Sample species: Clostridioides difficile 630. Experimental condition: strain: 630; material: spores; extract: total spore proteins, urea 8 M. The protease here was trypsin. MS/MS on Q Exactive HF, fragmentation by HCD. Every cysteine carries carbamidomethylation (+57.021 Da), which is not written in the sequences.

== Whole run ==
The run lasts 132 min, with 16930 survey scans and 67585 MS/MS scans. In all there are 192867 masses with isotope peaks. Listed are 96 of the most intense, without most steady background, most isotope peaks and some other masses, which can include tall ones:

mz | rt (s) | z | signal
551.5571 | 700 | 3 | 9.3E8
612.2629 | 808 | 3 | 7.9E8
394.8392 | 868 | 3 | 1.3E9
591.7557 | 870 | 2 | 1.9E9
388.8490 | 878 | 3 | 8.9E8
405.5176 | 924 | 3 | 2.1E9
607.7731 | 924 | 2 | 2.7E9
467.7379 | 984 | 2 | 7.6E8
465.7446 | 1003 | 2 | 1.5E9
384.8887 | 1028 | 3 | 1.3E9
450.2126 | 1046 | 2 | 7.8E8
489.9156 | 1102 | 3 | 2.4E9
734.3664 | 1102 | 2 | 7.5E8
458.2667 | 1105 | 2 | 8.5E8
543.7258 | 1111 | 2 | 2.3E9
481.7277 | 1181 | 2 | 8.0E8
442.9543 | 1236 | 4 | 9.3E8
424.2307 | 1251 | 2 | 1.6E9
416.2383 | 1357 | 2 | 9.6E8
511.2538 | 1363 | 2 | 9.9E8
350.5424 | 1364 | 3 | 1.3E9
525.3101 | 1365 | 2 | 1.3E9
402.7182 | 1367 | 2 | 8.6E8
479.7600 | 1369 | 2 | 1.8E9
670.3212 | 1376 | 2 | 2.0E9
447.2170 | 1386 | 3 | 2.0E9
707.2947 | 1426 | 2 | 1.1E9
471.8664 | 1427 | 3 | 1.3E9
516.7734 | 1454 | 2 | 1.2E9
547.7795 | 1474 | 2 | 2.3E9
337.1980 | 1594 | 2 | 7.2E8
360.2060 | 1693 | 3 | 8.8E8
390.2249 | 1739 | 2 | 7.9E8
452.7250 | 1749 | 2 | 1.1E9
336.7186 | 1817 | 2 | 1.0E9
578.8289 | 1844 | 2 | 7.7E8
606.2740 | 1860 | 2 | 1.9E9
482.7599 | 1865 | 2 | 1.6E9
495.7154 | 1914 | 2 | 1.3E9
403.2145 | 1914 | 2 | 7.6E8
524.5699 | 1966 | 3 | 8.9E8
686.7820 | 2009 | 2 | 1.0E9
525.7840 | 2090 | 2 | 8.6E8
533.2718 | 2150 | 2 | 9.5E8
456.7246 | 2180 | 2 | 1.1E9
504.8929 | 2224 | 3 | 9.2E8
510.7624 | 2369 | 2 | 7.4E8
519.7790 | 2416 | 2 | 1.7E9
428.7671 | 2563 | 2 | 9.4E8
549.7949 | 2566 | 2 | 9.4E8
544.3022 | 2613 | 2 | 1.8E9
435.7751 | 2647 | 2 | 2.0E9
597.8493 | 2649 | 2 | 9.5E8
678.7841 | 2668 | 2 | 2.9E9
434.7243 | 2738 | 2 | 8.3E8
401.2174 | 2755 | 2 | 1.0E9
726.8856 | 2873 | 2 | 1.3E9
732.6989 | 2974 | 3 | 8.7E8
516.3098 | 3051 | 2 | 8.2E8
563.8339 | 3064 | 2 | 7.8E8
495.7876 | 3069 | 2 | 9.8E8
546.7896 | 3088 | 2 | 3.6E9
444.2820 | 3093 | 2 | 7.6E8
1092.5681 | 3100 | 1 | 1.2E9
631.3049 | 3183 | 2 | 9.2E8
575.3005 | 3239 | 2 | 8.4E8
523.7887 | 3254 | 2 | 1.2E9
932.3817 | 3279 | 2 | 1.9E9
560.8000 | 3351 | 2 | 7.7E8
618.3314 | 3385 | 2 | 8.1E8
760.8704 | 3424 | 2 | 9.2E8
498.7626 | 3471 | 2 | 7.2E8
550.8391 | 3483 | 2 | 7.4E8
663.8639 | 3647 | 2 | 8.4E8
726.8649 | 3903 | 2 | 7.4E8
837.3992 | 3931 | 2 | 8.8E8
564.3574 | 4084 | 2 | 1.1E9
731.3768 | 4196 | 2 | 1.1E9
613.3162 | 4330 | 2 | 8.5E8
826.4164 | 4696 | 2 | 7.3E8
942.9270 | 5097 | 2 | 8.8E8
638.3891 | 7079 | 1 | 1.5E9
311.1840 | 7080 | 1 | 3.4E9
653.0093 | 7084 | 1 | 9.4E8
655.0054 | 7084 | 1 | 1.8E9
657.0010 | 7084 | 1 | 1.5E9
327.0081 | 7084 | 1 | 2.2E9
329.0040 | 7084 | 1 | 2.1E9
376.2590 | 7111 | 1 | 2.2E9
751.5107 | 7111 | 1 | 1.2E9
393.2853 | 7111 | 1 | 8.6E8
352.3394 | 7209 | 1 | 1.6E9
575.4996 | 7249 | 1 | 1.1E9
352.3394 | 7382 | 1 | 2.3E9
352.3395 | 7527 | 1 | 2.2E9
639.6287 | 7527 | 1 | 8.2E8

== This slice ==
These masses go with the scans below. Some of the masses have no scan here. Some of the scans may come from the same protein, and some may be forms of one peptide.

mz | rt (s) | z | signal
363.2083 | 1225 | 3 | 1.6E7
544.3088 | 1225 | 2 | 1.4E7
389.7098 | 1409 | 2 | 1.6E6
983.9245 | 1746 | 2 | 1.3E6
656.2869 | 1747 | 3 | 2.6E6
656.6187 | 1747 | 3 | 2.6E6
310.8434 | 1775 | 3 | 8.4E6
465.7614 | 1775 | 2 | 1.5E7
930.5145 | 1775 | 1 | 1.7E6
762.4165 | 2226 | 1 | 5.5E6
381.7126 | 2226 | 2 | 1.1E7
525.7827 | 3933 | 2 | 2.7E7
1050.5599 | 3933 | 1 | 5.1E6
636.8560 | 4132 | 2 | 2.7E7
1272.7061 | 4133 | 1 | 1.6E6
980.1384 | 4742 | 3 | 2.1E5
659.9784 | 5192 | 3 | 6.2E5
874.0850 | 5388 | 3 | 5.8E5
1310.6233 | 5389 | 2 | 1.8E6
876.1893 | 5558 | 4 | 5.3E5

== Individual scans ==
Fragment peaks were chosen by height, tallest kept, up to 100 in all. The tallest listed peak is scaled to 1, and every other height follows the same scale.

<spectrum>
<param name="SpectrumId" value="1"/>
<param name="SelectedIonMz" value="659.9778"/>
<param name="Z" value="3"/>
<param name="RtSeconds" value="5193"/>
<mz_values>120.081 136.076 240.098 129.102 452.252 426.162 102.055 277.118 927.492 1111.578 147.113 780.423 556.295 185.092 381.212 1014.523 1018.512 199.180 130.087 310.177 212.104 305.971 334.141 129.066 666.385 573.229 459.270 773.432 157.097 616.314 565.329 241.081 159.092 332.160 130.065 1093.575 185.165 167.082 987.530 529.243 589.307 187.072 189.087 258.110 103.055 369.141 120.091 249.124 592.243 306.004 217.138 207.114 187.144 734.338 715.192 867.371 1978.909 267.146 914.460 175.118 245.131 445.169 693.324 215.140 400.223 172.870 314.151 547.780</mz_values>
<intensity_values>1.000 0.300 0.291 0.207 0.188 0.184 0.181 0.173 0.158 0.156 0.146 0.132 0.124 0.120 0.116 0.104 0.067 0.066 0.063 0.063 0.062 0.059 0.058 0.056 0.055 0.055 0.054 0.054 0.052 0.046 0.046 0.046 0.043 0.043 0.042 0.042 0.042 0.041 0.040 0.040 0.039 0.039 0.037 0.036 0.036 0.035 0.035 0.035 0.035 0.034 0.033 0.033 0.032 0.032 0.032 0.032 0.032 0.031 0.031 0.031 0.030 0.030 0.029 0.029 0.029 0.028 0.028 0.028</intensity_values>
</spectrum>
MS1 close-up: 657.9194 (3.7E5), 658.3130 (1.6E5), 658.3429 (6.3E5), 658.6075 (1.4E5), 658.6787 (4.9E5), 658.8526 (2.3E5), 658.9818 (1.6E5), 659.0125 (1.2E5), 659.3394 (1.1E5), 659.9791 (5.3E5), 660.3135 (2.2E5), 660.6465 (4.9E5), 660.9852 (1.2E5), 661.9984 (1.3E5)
Proposed sequence: EQEGFFEPSFNTIAAYK
Probability: 99%
From: Peptidase, M24 family (CD630_22610, Q185D0)
Annotation:
ion	m/z
a1	102.06
imm(F)	120.08
y1-18	129.10
y1-17	130.09
imm(Y)	136.08
y1	147.11
int. PS-28	157.10
int. PS-18	167.08
int. PS	185.09
int. EG	187.07
int. TI-28	187.14
int. TI	215.14
b2-18	240.10
b2-17	241.08
int. FE-28	249.12
b2	258.11
int. FE	277.12
y2	310.18
int. PSF-18	314.15
int. PSF	332.16
int. EGF	334.14
b3-18	369.14
y3	381.21
int. NTIA	400.22
b4-18	426.16
y4	452.25
y10-17^2+	547.78
y10^2+	556.30
y5	565.33
b5-18	573.23
y6	666.39
y7	780.42
y8	927.49
y9	1014.52
y10-18	1093.58
y10	1111.58

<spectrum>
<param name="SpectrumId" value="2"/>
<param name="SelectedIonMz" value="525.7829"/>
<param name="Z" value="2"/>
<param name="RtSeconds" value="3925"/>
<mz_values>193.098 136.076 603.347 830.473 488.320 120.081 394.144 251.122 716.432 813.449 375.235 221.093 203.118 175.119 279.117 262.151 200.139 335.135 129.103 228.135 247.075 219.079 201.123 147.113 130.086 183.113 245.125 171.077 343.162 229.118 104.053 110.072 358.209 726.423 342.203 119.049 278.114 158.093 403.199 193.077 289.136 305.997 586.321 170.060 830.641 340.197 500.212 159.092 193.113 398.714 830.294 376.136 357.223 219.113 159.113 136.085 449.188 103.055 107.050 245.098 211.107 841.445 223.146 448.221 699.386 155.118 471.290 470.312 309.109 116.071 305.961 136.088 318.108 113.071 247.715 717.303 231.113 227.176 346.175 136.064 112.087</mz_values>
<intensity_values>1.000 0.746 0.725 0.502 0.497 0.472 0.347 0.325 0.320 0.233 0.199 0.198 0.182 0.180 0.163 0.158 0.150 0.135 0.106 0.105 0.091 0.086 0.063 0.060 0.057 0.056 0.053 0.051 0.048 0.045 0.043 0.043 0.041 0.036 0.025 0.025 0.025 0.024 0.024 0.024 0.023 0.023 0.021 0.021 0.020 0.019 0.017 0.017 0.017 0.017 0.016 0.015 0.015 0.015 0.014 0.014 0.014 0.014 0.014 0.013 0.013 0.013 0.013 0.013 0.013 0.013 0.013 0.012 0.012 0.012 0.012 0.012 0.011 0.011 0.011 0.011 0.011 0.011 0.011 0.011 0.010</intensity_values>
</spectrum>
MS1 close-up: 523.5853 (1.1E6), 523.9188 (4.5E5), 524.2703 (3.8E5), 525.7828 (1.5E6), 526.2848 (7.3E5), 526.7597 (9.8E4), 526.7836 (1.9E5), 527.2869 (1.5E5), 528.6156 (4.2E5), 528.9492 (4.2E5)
Proposed sequence: GYNLDILSR
Probability: 99%
From: Peptidase, M24 family (CD630_22610, Q185D0)
Annotation:
ion	m/z
imm(R-17)	112.09
imm(Y)	136.08
y1-17	158.09
y1	175.12
int. LS-18	183.11
a2	193.10
int. NL-28	200.14
int. LS	201.12
b2	221.09
int. IL	227.18
int. NL	228.14
int. LD	229.12
y2-17	245.13
y2	262.15
int. YN	278.11
b3-17	318.11
b3	335.14
int. LDI	342.20
int. NLD	343.16
y3-18	357.22
y3-17	358.21
y3	375.24
b4	448.22
y4-18	470.31
y4-17	471.29
y4	488.32
y5-17	586.32
y5	603.35
y6	716.43
y7-17	813.45
y7	830.47

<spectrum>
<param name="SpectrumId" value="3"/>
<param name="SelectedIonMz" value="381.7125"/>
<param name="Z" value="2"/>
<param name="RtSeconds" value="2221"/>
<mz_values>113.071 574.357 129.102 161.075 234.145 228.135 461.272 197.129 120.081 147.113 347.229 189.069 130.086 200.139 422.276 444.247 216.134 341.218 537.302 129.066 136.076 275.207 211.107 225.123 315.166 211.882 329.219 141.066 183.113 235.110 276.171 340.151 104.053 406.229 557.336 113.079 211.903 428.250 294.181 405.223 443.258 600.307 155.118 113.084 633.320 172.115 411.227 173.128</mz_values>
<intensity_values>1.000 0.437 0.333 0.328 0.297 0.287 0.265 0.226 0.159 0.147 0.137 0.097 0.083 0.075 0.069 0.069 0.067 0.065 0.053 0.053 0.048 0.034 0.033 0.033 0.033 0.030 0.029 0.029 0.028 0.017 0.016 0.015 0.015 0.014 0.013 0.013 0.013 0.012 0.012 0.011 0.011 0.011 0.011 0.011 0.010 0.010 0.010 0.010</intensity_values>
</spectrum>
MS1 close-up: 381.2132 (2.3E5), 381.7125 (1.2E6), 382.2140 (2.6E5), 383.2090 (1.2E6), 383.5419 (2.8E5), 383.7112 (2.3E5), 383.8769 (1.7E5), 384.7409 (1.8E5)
Proposed sequence: GMINLSK
Probability: 99%
From: Peptidase, M24 family (CD630_22610, Q185D0)
Annotation:
ion	m/z
imm(M)	104.05
y1-18	129.10
y1-17	130.09
y1	147.11
a2	161.08
b2	189.07
int. IN-28	200.14
y2-18	216.13
int. IN	228.14
y2	234.15
int. NLS	315.17
y3-18	329.22
int. INL	341.22
y3	347.23
int. INLS	428.25
y4-18	443.26
y4-17	444.25
y4	461.27
y5-17	557.34
y5	574.36

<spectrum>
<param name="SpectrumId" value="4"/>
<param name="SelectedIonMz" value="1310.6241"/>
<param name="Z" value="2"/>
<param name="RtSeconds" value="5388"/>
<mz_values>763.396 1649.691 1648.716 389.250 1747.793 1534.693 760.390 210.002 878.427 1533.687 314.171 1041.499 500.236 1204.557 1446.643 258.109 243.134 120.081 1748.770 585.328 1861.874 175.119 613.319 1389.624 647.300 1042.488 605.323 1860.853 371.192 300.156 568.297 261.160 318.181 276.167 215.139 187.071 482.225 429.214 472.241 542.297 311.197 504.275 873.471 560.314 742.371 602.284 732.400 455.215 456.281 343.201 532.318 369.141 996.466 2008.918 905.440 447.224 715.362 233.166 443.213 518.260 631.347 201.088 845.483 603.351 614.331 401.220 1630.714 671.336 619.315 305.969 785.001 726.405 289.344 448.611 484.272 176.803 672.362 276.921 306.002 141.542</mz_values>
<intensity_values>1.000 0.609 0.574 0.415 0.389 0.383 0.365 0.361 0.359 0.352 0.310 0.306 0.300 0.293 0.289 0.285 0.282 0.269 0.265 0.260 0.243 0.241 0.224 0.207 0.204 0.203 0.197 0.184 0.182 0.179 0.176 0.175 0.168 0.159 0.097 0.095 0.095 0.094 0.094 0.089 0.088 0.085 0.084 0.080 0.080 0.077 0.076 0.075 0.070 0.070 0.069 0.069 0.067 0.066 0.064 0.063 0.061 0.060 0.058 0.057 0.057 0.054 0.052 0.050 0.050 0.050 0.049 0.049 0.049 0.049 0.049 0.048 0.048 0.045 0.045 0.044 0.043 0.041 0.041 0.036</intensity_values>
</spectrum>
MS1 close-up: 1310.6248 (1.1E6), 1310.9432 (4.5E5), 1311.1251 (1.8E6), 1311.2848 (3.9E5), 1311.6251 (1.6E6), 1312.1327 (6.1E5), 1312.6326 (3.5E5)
Proposed sequence: LEAEGLFLVDSGGQYYDGTTDITR
Probability: 99%
From: Peptidase, M24 family (CD630_22610, Q185D0)
Annotation:
ion	m/z
imm(F)	120.08
y1	175.12
int. EG	187.07
int. EA	201.09
a2	215.14
int. LF-28	233.17
b2	243.13
int. AEG	258.11
int. LF	261.16
y2	276.17
int. EGL	300.16
b3	314.17
int. GLF	318.18
int. AEGL	371.19
y3	389.25
b4	443.21
int. EGLF	447.22
a5	472.24
b5-18	482.23
b5	500.24
y4	504.28
a6	585.33
y5	605.32
b6	613.32
b7-18	742.37
b7	760.39
y7	763.40
a8	845.48
b8	873.47
y8	878.43
y9	1041.50
y10	1204.56
y12	1389.62
y13	1446.64
y14	1533.69
y14 iso1	1534.69
y15-18	1630.71
y15	1648.72
y16	1747.79
y17	1860.85

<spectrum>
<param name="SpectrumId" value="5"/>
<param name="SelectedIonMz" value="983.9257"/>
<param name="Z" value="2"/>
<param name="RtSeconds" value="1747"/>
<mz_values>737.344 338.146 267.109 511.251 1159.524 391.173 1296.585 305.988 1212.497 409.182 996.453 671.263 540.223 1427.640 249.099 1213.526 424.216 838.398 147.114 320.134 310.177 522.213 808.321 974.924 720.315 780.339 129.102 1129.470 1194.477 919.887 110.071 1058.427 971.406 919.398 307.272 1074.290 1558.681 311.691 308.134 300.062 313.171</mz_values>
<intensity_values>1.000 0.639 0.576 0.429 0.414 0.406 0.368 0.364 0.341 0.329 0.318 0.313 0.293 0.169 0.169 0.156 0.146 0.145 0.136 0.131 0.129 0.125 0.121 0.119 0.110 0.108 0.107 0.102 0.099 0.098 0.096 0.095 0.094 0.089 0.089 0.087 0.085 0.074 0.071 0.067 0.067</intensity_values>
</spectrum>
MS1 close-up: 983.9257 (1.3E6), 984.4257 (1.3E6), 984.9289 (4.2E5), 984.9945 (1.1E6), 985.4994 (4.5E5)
Proposed sequence: EHAAMMHYSATPESNYK
Probability: 99%
From: Peptidase, M24 family (CD630_22610, Q185D0)
Annotation:
ion	m/z
imm(H)	110.07
y1-18	129.10
y1	147.11
b2-18	249.10
b2	267.11
y2	310.18
b3-18	320.13
b3	338.15
b4-18	391.17
b4	409.18
y3	424.22
y4	511.25
b5-18	522.21
b5	540.22
b6	671.26
y6-17	720.32
y6	737.34
b7	808.32
y7	838.40
y16^2+	919.40
p-18^2+	974.92
y9	996.45
b9	1058.43
b10	1129.47
y10	1159.52
b11-18	1212.50
y11	1296.59
y12	1427.64
y13	1558.68

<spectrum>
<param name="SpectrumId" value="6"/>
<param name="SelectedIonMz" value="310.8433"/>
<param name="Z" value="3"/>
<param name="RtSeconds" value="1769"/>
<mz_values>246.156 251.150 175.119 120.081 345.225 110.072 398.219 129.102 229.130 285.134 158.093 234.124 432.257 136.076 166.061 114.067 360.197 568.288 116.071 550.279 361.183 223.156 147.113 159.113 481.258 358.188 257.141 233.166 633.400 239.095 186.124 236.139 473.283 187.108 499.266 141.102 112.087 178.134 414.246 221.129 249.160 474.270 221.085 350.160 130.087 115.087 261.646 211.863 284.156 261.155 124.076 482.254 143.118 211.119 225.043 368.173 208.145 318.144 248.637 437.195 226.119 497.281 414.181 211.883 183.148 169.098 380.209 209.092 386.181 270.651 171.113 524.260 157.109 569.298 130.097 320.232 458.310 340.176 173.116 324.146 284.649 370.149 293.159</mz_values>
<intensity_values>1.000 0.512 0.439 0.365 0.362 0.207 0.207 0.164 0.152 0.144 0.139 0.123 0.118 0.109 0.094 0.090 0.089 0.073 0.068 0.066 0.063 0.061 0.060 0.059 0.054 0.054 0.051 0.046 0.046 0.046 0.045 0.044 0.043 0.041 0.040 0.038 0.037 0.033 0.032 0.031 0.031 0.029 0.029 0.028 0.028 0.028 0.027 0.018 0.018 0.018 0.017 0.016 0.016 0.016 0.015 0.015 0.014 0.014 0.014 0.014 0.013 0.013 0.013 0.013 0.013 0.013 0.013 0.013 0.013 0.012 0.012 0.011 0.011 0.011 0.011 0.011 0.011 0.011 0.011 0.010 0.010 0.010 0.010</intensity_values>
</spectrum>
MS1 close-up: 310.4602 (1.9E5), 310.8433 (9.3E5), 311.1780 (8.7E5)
Proposed sequence: LHFTSVAR
Probability: 99%
From: Peptidase, M24 family (CD630_22610, Q185D0)
Annotation:
ion	m/z
imm(H)	110.07
imm(R-17)	112.09
imm(F)	120.08
int. VA-28	143.12
y1-18	157.11
y1-17	158.09
int. SV-28	159.11
int. SV-18	169.10
int. VA	171.11
y3^2+	173.12
y1	175.12
int. SV	187.11
a2	223.16
y2-17	229.13
y2	246.16
b2	251.15
int. HF-28	257.14
b5-18^2+	284.65
int. HF	285.13
y3	345.23
int. HFT-18	368.17
b3-18	380.21
int. HFT	386.18
b3	398.22
y4-18	414.25
y4	432.26
b4-18	481.26
b4	499.27
b5-18	568.29

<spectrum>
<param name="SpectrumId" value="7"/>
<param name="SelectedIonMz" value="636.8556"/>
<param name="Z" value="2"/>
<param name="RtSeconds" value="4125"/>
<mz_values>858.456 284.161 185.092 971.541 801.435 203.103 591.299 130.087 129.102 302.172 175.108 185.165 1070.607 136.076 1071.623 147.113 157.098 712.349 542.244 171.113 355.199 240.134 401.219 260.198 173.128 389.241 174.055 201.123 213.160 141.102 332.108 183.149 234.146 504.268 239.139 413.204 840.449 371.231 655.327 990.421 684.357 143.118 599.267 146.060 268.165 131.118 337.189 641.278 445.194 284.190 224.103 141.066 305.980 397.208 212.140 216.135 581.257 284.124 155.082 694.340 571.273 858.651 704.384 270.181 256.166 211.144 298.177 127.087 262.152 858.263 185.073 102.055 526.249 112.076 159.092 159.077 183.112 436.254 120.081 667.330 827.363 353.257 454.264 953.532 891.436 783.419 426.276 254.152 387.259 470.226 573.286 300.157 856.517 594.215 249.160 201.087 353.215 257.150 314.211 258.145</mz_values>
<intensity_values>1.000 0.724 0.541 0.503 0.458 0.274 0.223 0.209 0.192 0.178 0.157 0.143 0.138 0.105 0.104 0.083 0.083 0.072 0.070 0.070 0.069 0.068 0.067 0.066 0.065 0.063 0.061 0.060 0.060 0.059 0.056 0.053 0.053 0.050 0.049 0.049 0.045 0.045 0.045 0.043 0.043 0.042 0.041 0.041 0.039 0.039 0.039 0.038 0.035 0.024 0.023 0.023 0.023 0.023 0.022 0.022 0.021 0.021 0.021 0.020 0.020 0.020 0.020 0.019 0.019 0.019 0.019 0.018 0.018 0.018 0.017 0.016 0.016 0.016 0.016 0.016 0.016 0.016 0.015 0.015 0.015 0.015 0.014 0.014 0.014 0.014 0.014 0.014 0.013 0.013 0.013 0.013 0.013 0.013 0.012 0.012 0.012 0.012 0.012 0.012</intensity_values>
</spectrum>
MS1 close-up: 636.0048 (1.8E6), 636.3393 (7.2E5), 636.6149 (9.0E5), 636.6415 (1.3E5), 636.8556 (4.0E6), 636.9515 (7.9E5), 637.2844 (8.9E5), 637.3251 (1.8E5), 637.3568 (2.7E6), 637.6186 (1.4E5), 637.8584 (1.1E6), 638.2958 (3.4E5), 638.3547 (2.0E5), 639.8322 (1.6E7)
Proposed sequence: TTVLGPISDELK
Probability: 99%
From: Peptidase, M24 family (CD630_22610, Q185D0)
Annotation:
ion	m/z
imm(E)	102.06
int. GP-28	127.09
y1-18	129.10
y1-17	130.09
int. LG-28	143.12
y1	147.11
int. GP	155.08
int. LG	171.11
int. TV-28	173.13
a2	175.11
int. TV-18	183.11
int. PI-28	183.15
b2-18	185.09
int. VL-28	185.17
int. TV	201.12
b2	203.10
int. PI	211.14
int. VL	213.16
y2	260.20
int. LGP	268.17
int. VLG	270.18
b3-18	284.16
int. PIS	298.18
b3	302.17
int. TVL	314.21
int. SDE	332.11
int. GPIS	355.20
y3-18	371.23
y3	389.24
y7^2+	401.22
int. PISD	413.20
int. ISDE	445.19
b5-18	454.26
y4	504.27
int. PISDE	542.24
y5-18	573.29
y5	591.30
int. PISDEL	655.33
y6	704.38
y7-18	783.42
y7	801.44
y8-18	840.45
y8	858.46
y9-18	953.53
y9	971.54
y10	1070.61

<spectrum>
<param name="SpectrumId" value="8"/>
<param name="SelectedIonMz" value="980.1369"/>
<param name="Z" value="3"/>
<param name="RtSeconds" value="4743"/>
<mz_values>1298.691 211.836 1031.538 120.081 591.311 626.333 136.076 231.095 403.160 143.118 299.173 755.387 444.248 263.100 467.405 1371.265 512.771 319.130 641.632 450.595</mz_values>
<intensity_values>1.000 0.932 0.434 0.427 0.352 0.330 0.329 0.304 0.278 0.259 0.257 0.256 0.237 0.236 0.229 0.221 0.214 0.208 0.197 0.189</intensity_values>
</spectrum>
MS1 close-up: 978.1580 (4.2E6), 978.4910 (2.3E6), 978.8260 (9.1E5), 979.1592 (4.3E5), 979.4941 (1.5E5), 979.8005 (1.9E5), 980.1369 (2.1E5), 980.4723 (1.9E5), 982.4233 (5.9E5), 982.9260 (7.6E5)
Proposed sequence: FDSAVLEEGM(ox)VTTNEPGIYIEGSHGIR picked at isotope +1
Probability: 60%
From: Peptidase, M24 family (CD630_22610, Q185D0), if the peptide is right
Annotation:
ion	m/z
imm(F)	120.08
imm(Y)	136.08
b2	263.10
b4-18	403.16
y6	626.33
y7	755.39
y9	1031.54
y12	1298.69

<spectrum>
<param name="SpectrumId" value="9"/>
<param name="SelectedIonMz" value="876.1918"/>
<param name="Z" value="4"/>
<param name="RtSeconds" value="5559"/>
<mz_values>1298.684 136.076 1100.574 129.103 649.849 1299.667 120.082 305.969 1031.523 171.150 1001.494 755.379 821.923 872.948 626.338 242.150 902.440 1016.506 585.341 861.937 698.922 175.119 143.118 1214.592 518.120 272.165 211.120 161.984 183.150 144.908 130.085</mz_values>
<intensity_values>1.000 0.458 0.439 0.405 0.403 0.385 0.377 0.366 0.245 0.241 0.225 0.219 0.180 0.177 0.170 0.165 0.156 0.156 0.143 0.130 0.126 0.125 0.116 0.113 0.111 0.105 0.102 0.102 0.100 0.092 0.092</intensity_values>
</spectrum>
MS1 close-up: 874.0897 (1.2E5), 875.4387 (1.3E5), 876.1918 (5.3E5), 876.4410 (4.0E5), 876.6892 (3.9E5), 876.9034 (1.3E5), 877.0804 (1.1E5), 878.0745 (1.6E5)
Proposed sequence: VVPERFDSAVLEEGMVTTNEPGIYIEGSHGIR
Probability: 90%
From: Peptidase, M24 family (CD630_22610, Q185D0)
Annotation:
ion	m/z
imm(F)	120.08
imm(Y)	136.08
a2	171.15
y1	175.12
y6	626.34
y12^2+	649.85
y7	755.38
y15^2+	821.92
b9	1001.49
y9	1031.52
b10	1100.57
y12	1298.68

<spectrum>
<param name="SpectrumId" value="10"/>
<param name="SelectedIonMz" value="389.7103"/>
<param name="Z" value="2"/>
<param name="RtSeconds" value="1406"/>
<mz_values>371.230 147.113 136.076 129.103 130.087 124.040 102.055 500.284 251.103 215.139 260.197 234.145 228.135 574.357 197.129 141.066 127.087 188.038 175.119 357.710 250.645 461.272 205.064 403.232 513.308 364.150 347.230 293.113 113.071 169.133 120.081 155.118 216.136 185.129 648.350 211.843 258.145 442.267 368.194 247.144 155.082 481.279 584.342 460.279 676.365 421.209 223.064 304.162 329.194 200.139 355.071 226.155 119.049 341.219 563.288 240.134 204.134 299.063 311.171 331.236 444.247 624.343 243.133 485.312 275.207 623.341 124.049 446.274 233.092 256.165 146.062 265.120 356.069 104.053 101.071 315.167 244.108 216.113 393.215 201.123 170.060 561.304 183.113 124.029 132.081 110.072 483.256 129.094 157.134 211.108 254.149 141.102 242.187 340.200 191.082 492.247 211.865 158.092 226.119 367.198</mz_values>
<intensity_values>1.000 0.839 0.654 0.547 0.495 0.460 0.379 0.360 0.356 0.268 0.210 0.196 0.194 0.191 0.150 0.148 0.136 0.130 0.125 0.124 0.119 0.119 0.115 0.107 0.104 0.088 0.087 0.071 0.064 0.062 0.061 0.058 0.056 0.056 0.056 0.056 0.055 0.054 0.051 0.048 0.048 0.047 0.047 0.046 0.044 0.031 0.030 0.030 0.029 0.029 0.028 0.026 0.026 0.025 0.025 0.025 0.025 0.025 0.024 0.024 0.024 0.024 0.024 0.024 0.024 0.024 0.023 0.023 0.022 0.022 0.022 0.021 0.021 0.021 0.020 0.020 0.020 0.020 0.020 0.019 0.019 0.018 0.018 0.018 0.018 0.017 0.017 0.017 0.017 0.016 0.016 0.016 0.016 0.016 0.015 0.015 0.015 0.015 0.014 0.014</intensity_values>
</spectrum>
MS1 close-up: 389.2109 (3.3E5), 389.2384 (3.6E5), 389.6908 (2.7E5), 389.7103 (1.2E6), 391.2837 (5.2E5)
Relative to scan 3, this peptide measures about 16.00 Da heavier. Shared peaks include scan 3's y1, y2, y3, y4 and y5. Shifted by that mass: that scan's b2 to 205.06.
Proposed sequence: GM(ox)INLSK
Probability: 98%
From: Peptidase, M24 family (CD630_22610, Q185D0)
Annotation:
ion	m/z
imm(M)	104.05
y1-18	129.10
y1-17	130.09
b2-64	141.07
y1	147.11
b2	205.06
y2-18	216.14
y2	234.15
b3-64	254.15
int. NLS	315.17
int. INL	341.22
y3	347.23
p-64^2+	357.71
b4-64	368.19
y4-17	444.25
y4	461.27
b5-64	481.28
y5	574.36

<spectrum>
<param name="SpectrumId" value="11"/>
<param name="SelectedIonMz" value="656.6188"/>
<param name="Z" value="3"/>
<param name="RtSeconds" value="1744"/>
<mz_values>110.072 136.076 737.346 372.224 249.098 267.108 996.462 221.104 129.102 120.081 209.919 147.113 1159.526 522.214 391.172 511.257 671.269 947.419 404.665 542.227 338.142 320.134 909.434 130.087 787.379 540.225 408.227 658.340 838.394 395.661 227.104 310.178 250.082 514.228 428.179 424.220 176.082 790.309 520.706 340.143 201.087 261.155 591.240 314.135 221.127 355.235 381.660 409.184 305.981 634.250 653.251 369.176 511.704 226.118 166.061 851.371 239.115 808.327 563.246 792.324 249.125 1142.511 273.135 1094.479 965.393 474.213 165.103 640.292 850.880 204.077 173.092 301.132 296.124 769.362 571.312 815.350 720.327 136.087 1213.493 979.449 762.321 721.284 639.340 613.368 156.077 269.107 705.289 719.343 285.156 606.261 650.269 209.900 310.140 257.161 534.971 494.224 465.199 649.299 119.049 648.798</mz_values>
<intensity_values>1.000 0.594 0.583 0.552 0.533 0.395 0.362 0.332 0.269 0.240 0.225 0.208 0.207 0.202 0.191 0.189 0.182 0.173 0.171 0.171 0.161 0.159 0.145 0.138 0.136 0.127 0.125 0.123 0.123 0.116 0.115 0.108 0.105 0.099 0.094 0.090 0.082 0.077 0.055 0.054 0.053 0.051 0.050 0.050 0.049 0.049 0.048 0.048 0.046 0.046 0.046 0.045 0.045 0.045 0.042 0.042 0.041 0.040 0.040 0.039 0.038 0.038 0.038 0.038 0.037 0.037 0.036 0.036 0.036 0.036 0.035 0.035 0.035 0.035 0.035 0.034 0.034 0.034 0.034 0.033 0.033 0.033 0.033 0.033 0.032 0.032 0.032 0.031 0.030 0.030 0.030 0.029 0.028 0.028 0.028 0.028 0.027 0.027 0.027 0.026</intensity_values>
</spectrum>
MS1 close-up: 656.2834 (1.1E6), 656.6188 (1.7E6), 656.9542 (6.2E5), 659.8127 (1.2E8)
Proposed sequence: EHAAMMHYSATPESNYK picked at isotope +1
Probability: 99%
From: Peptidase, M24 family (CD630_22610, Q185D0)
Annotation:
ion	m/z
imm(H)	110.07
y1-18	129.10
y1-17	130.09
imm(Y)	136.08
y1	147.11
int. AT	173.09
int. PE	227.10
a2	239.12
b2-18	249.10
b2	267.11
int. MH	269.11
int. HY-28	273.14
int. PES-18	296.12
int. HY	301.13
y2	310.18
int. PES	314.14
b3-18	320.13
b3	338.14
y6^2+	369.18
b4-18	391.17
b7-18^2+	395.66
b7^2+	404.67
b4	409.18
y3	424.22
int. PESN	428.18
y4-17	494.22
y4	511.26
b9-18^2+	520.71
b5-18	522.21
b5	540.23
int. PESNY	591.24
y5	640.29
y11^2+	648.80
y11^2+ iso1	649.30
b6-18	653.25
b6	671.27
y6-18	719.34
y6-17	720.33
y6	737.35
b7-18	790.31
b7	808.33
y14^2+	815.35
y7	838.39
y15^2+	850.88
y8	909.43
y9-17	979.45
y9	996.46
y10-17	1142.51
y10	1159.53

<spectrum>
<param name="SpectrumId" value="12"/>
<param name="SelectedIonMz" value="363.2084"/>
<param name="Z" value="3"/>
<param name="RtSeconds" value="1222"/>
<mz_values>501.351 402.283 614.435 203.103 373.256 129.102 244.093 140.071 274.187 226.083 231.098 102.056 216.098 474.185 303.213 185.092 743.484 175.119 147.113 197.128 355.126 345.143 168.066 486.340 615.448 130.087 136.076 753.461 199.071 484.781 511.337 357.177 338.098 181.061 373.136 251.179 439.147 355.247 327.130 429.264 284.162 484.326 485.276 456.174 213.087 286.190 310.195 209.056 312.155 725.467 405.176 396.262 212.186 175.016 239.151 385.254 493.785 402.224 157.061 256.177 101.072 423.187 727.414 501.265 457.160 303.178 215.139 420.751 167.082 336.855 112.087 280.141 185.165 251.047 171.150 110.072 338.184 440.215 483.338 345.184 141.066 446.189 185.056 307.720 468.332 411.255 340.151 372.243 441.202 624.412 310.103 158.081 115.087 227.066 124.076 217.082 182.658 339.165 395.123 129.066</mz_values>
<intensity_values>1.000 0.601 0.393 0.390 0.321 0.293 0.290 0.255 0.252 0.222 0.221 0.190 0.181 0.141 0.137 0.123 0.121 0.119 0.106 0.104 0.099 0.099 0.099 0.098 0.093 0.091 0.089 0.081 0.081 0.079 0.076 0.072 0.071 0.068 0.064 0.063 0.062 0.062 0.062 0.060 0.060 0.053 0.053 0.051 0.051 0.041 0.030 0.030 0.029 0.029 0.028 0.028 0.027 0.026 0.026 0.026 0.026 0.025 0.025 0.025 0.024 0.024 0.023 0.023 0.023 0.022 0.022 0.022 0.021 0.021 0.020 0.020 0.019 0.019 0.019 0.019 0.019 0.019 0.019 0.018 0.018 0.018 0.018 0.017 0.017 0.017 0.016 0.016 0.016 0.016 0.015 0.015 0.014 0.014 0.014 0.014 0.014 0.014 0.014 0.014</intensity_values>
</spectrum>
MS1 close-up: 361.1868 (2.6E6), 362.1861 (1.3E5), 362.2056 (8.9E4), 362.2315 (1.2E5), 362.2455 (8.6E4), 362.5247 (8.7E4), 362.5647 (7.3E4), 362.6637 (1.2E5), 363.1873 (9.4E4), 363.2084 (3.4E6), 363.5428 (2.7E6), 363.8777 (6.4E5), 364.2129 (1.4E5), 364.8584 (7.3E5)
Proposed sequence: TENEIVVRK
Probability: 99%
From: Peptidase, M24 family (CD630_22610, Q185D0)
Annotation:
ion	m/z
imm(E)	102.06
imm(R-17)	112.09
y1-18	129.10
y1-17	130.09
y1	147.11
a2	203.10
b2-18	213.09
int. EN-28	216.10
int. EN-18	226.08
b2	231.10
int. EN	244.09
y4^2+	251.18
int. VR	256.18
y2-17	286.19
y2	303.21
y5^2+	307.72
b3-18	327.13
int. NEI-18	339.17
b3	345.14
int. ENE-18	355.13
int. VVR	355.25
int. NEI	357.18
y6^2+	372.24
int. ENE	373.14
y3-17	385.25
y3	402.28
y7-17^2+	420.75
y7^2+	429.26
a4	446.19
b4-18	456.17
b4-17	457.16
int. IVVR	468.33
b4	474.19
y4-18	483.34
y4-17	484.33
y8-18^2+	484.78
y8-17^2+	485.28
y8^2+	493.79
y4	501.35
y5	614.44
y6-18	725.47
y6	743.48

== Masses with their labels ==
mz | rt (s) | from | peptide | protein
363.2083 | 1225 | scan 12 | TENEIVVRK | Peptidase, M24 family (Q185D0)
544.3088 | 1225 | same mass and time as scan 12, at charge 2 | TENEIVVRK | Peptidase, M24 family (Q185D0)
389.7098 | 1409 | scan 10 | GM(ox)INLSK | Peptidase, M24 family (Q185D0)
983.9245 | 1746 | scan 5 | EHAAMMHYSATPESNYK | Peptidase, M24 family (Q185D0)
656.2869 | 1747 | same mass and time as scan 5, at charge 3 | EHAAMMHYSATPESNYK | Peptidase, M24 family (Q185D0)
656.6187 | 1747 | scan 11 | EHAAMMHYSATPESNYK picked at isotope +1 | Peptidase, M24 family (Q185D0)
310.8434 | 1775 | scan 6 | LHFTSVAR | Peptidase, M24 family (Q185D0)
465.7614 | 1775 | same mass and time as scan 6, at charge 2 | LHFTSVAR | Peptidase, M24 family (Q185D0)
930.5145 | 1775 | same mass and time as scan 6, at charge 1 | LHFTSVAR | Peptidase, M24 family (Q185D0)
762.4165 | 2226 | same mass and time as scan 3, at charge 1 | GMINLSK | Peptidase, M24 family (Q185D0)
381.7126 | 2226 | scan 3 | GMINLSK | Peptidase, M24 family (Q185D0)
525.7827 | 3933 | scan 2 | GYNLDILSR | Peptidase, M24 family (Q185D0)
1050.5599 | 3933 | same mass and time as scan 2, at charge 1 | GYNLDILSR | Peptidase, M24 family (Q185D0)
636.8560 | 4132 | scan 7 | TTVLGPISDELK | Peptidase, M24 family (Q185D0)
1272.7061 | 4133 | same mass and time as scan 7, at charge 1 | TTVLGPISDELK | Peptidase, M24 family (Q185D0)
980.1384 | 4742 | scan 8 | FDSAVLEEGM(ox)VTTNEPGIYIEGSHGIR picked at isotope +1 (uncertain) | Peptidase, M24 family (Q185D0), if the peptide is right
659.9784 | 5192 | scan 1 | EQEGFFEPSFNTIAAYK | Peptidase, M24 family (Q185D0)
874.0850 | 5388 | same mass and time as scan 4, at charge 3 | LEAEGLFLVDSGGQYYDGTTDITR | Peptidase, M24 family (Q185D0)
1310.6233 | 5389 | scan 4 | LEAEGLFLVDSGGQYYDGTTDITR | Peptidase, M24 family (Q185D0)
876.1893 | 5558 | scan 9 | VVPERFDSAVLEEGMVTTNEPGIYIEGSHGIR | Peptidase, M24 family (Q185D0)

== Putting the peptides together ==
- Scans 1, 2, 3, 4, 5, 6, 7, 9, 10, 11 and 12: 9 peptides of Peptidase, M24 family (CD630_22610, Q185D0). These scans cover residues 353-437, 446-454 and 489-529 of its 597 residues. Scan 8 may belong here too.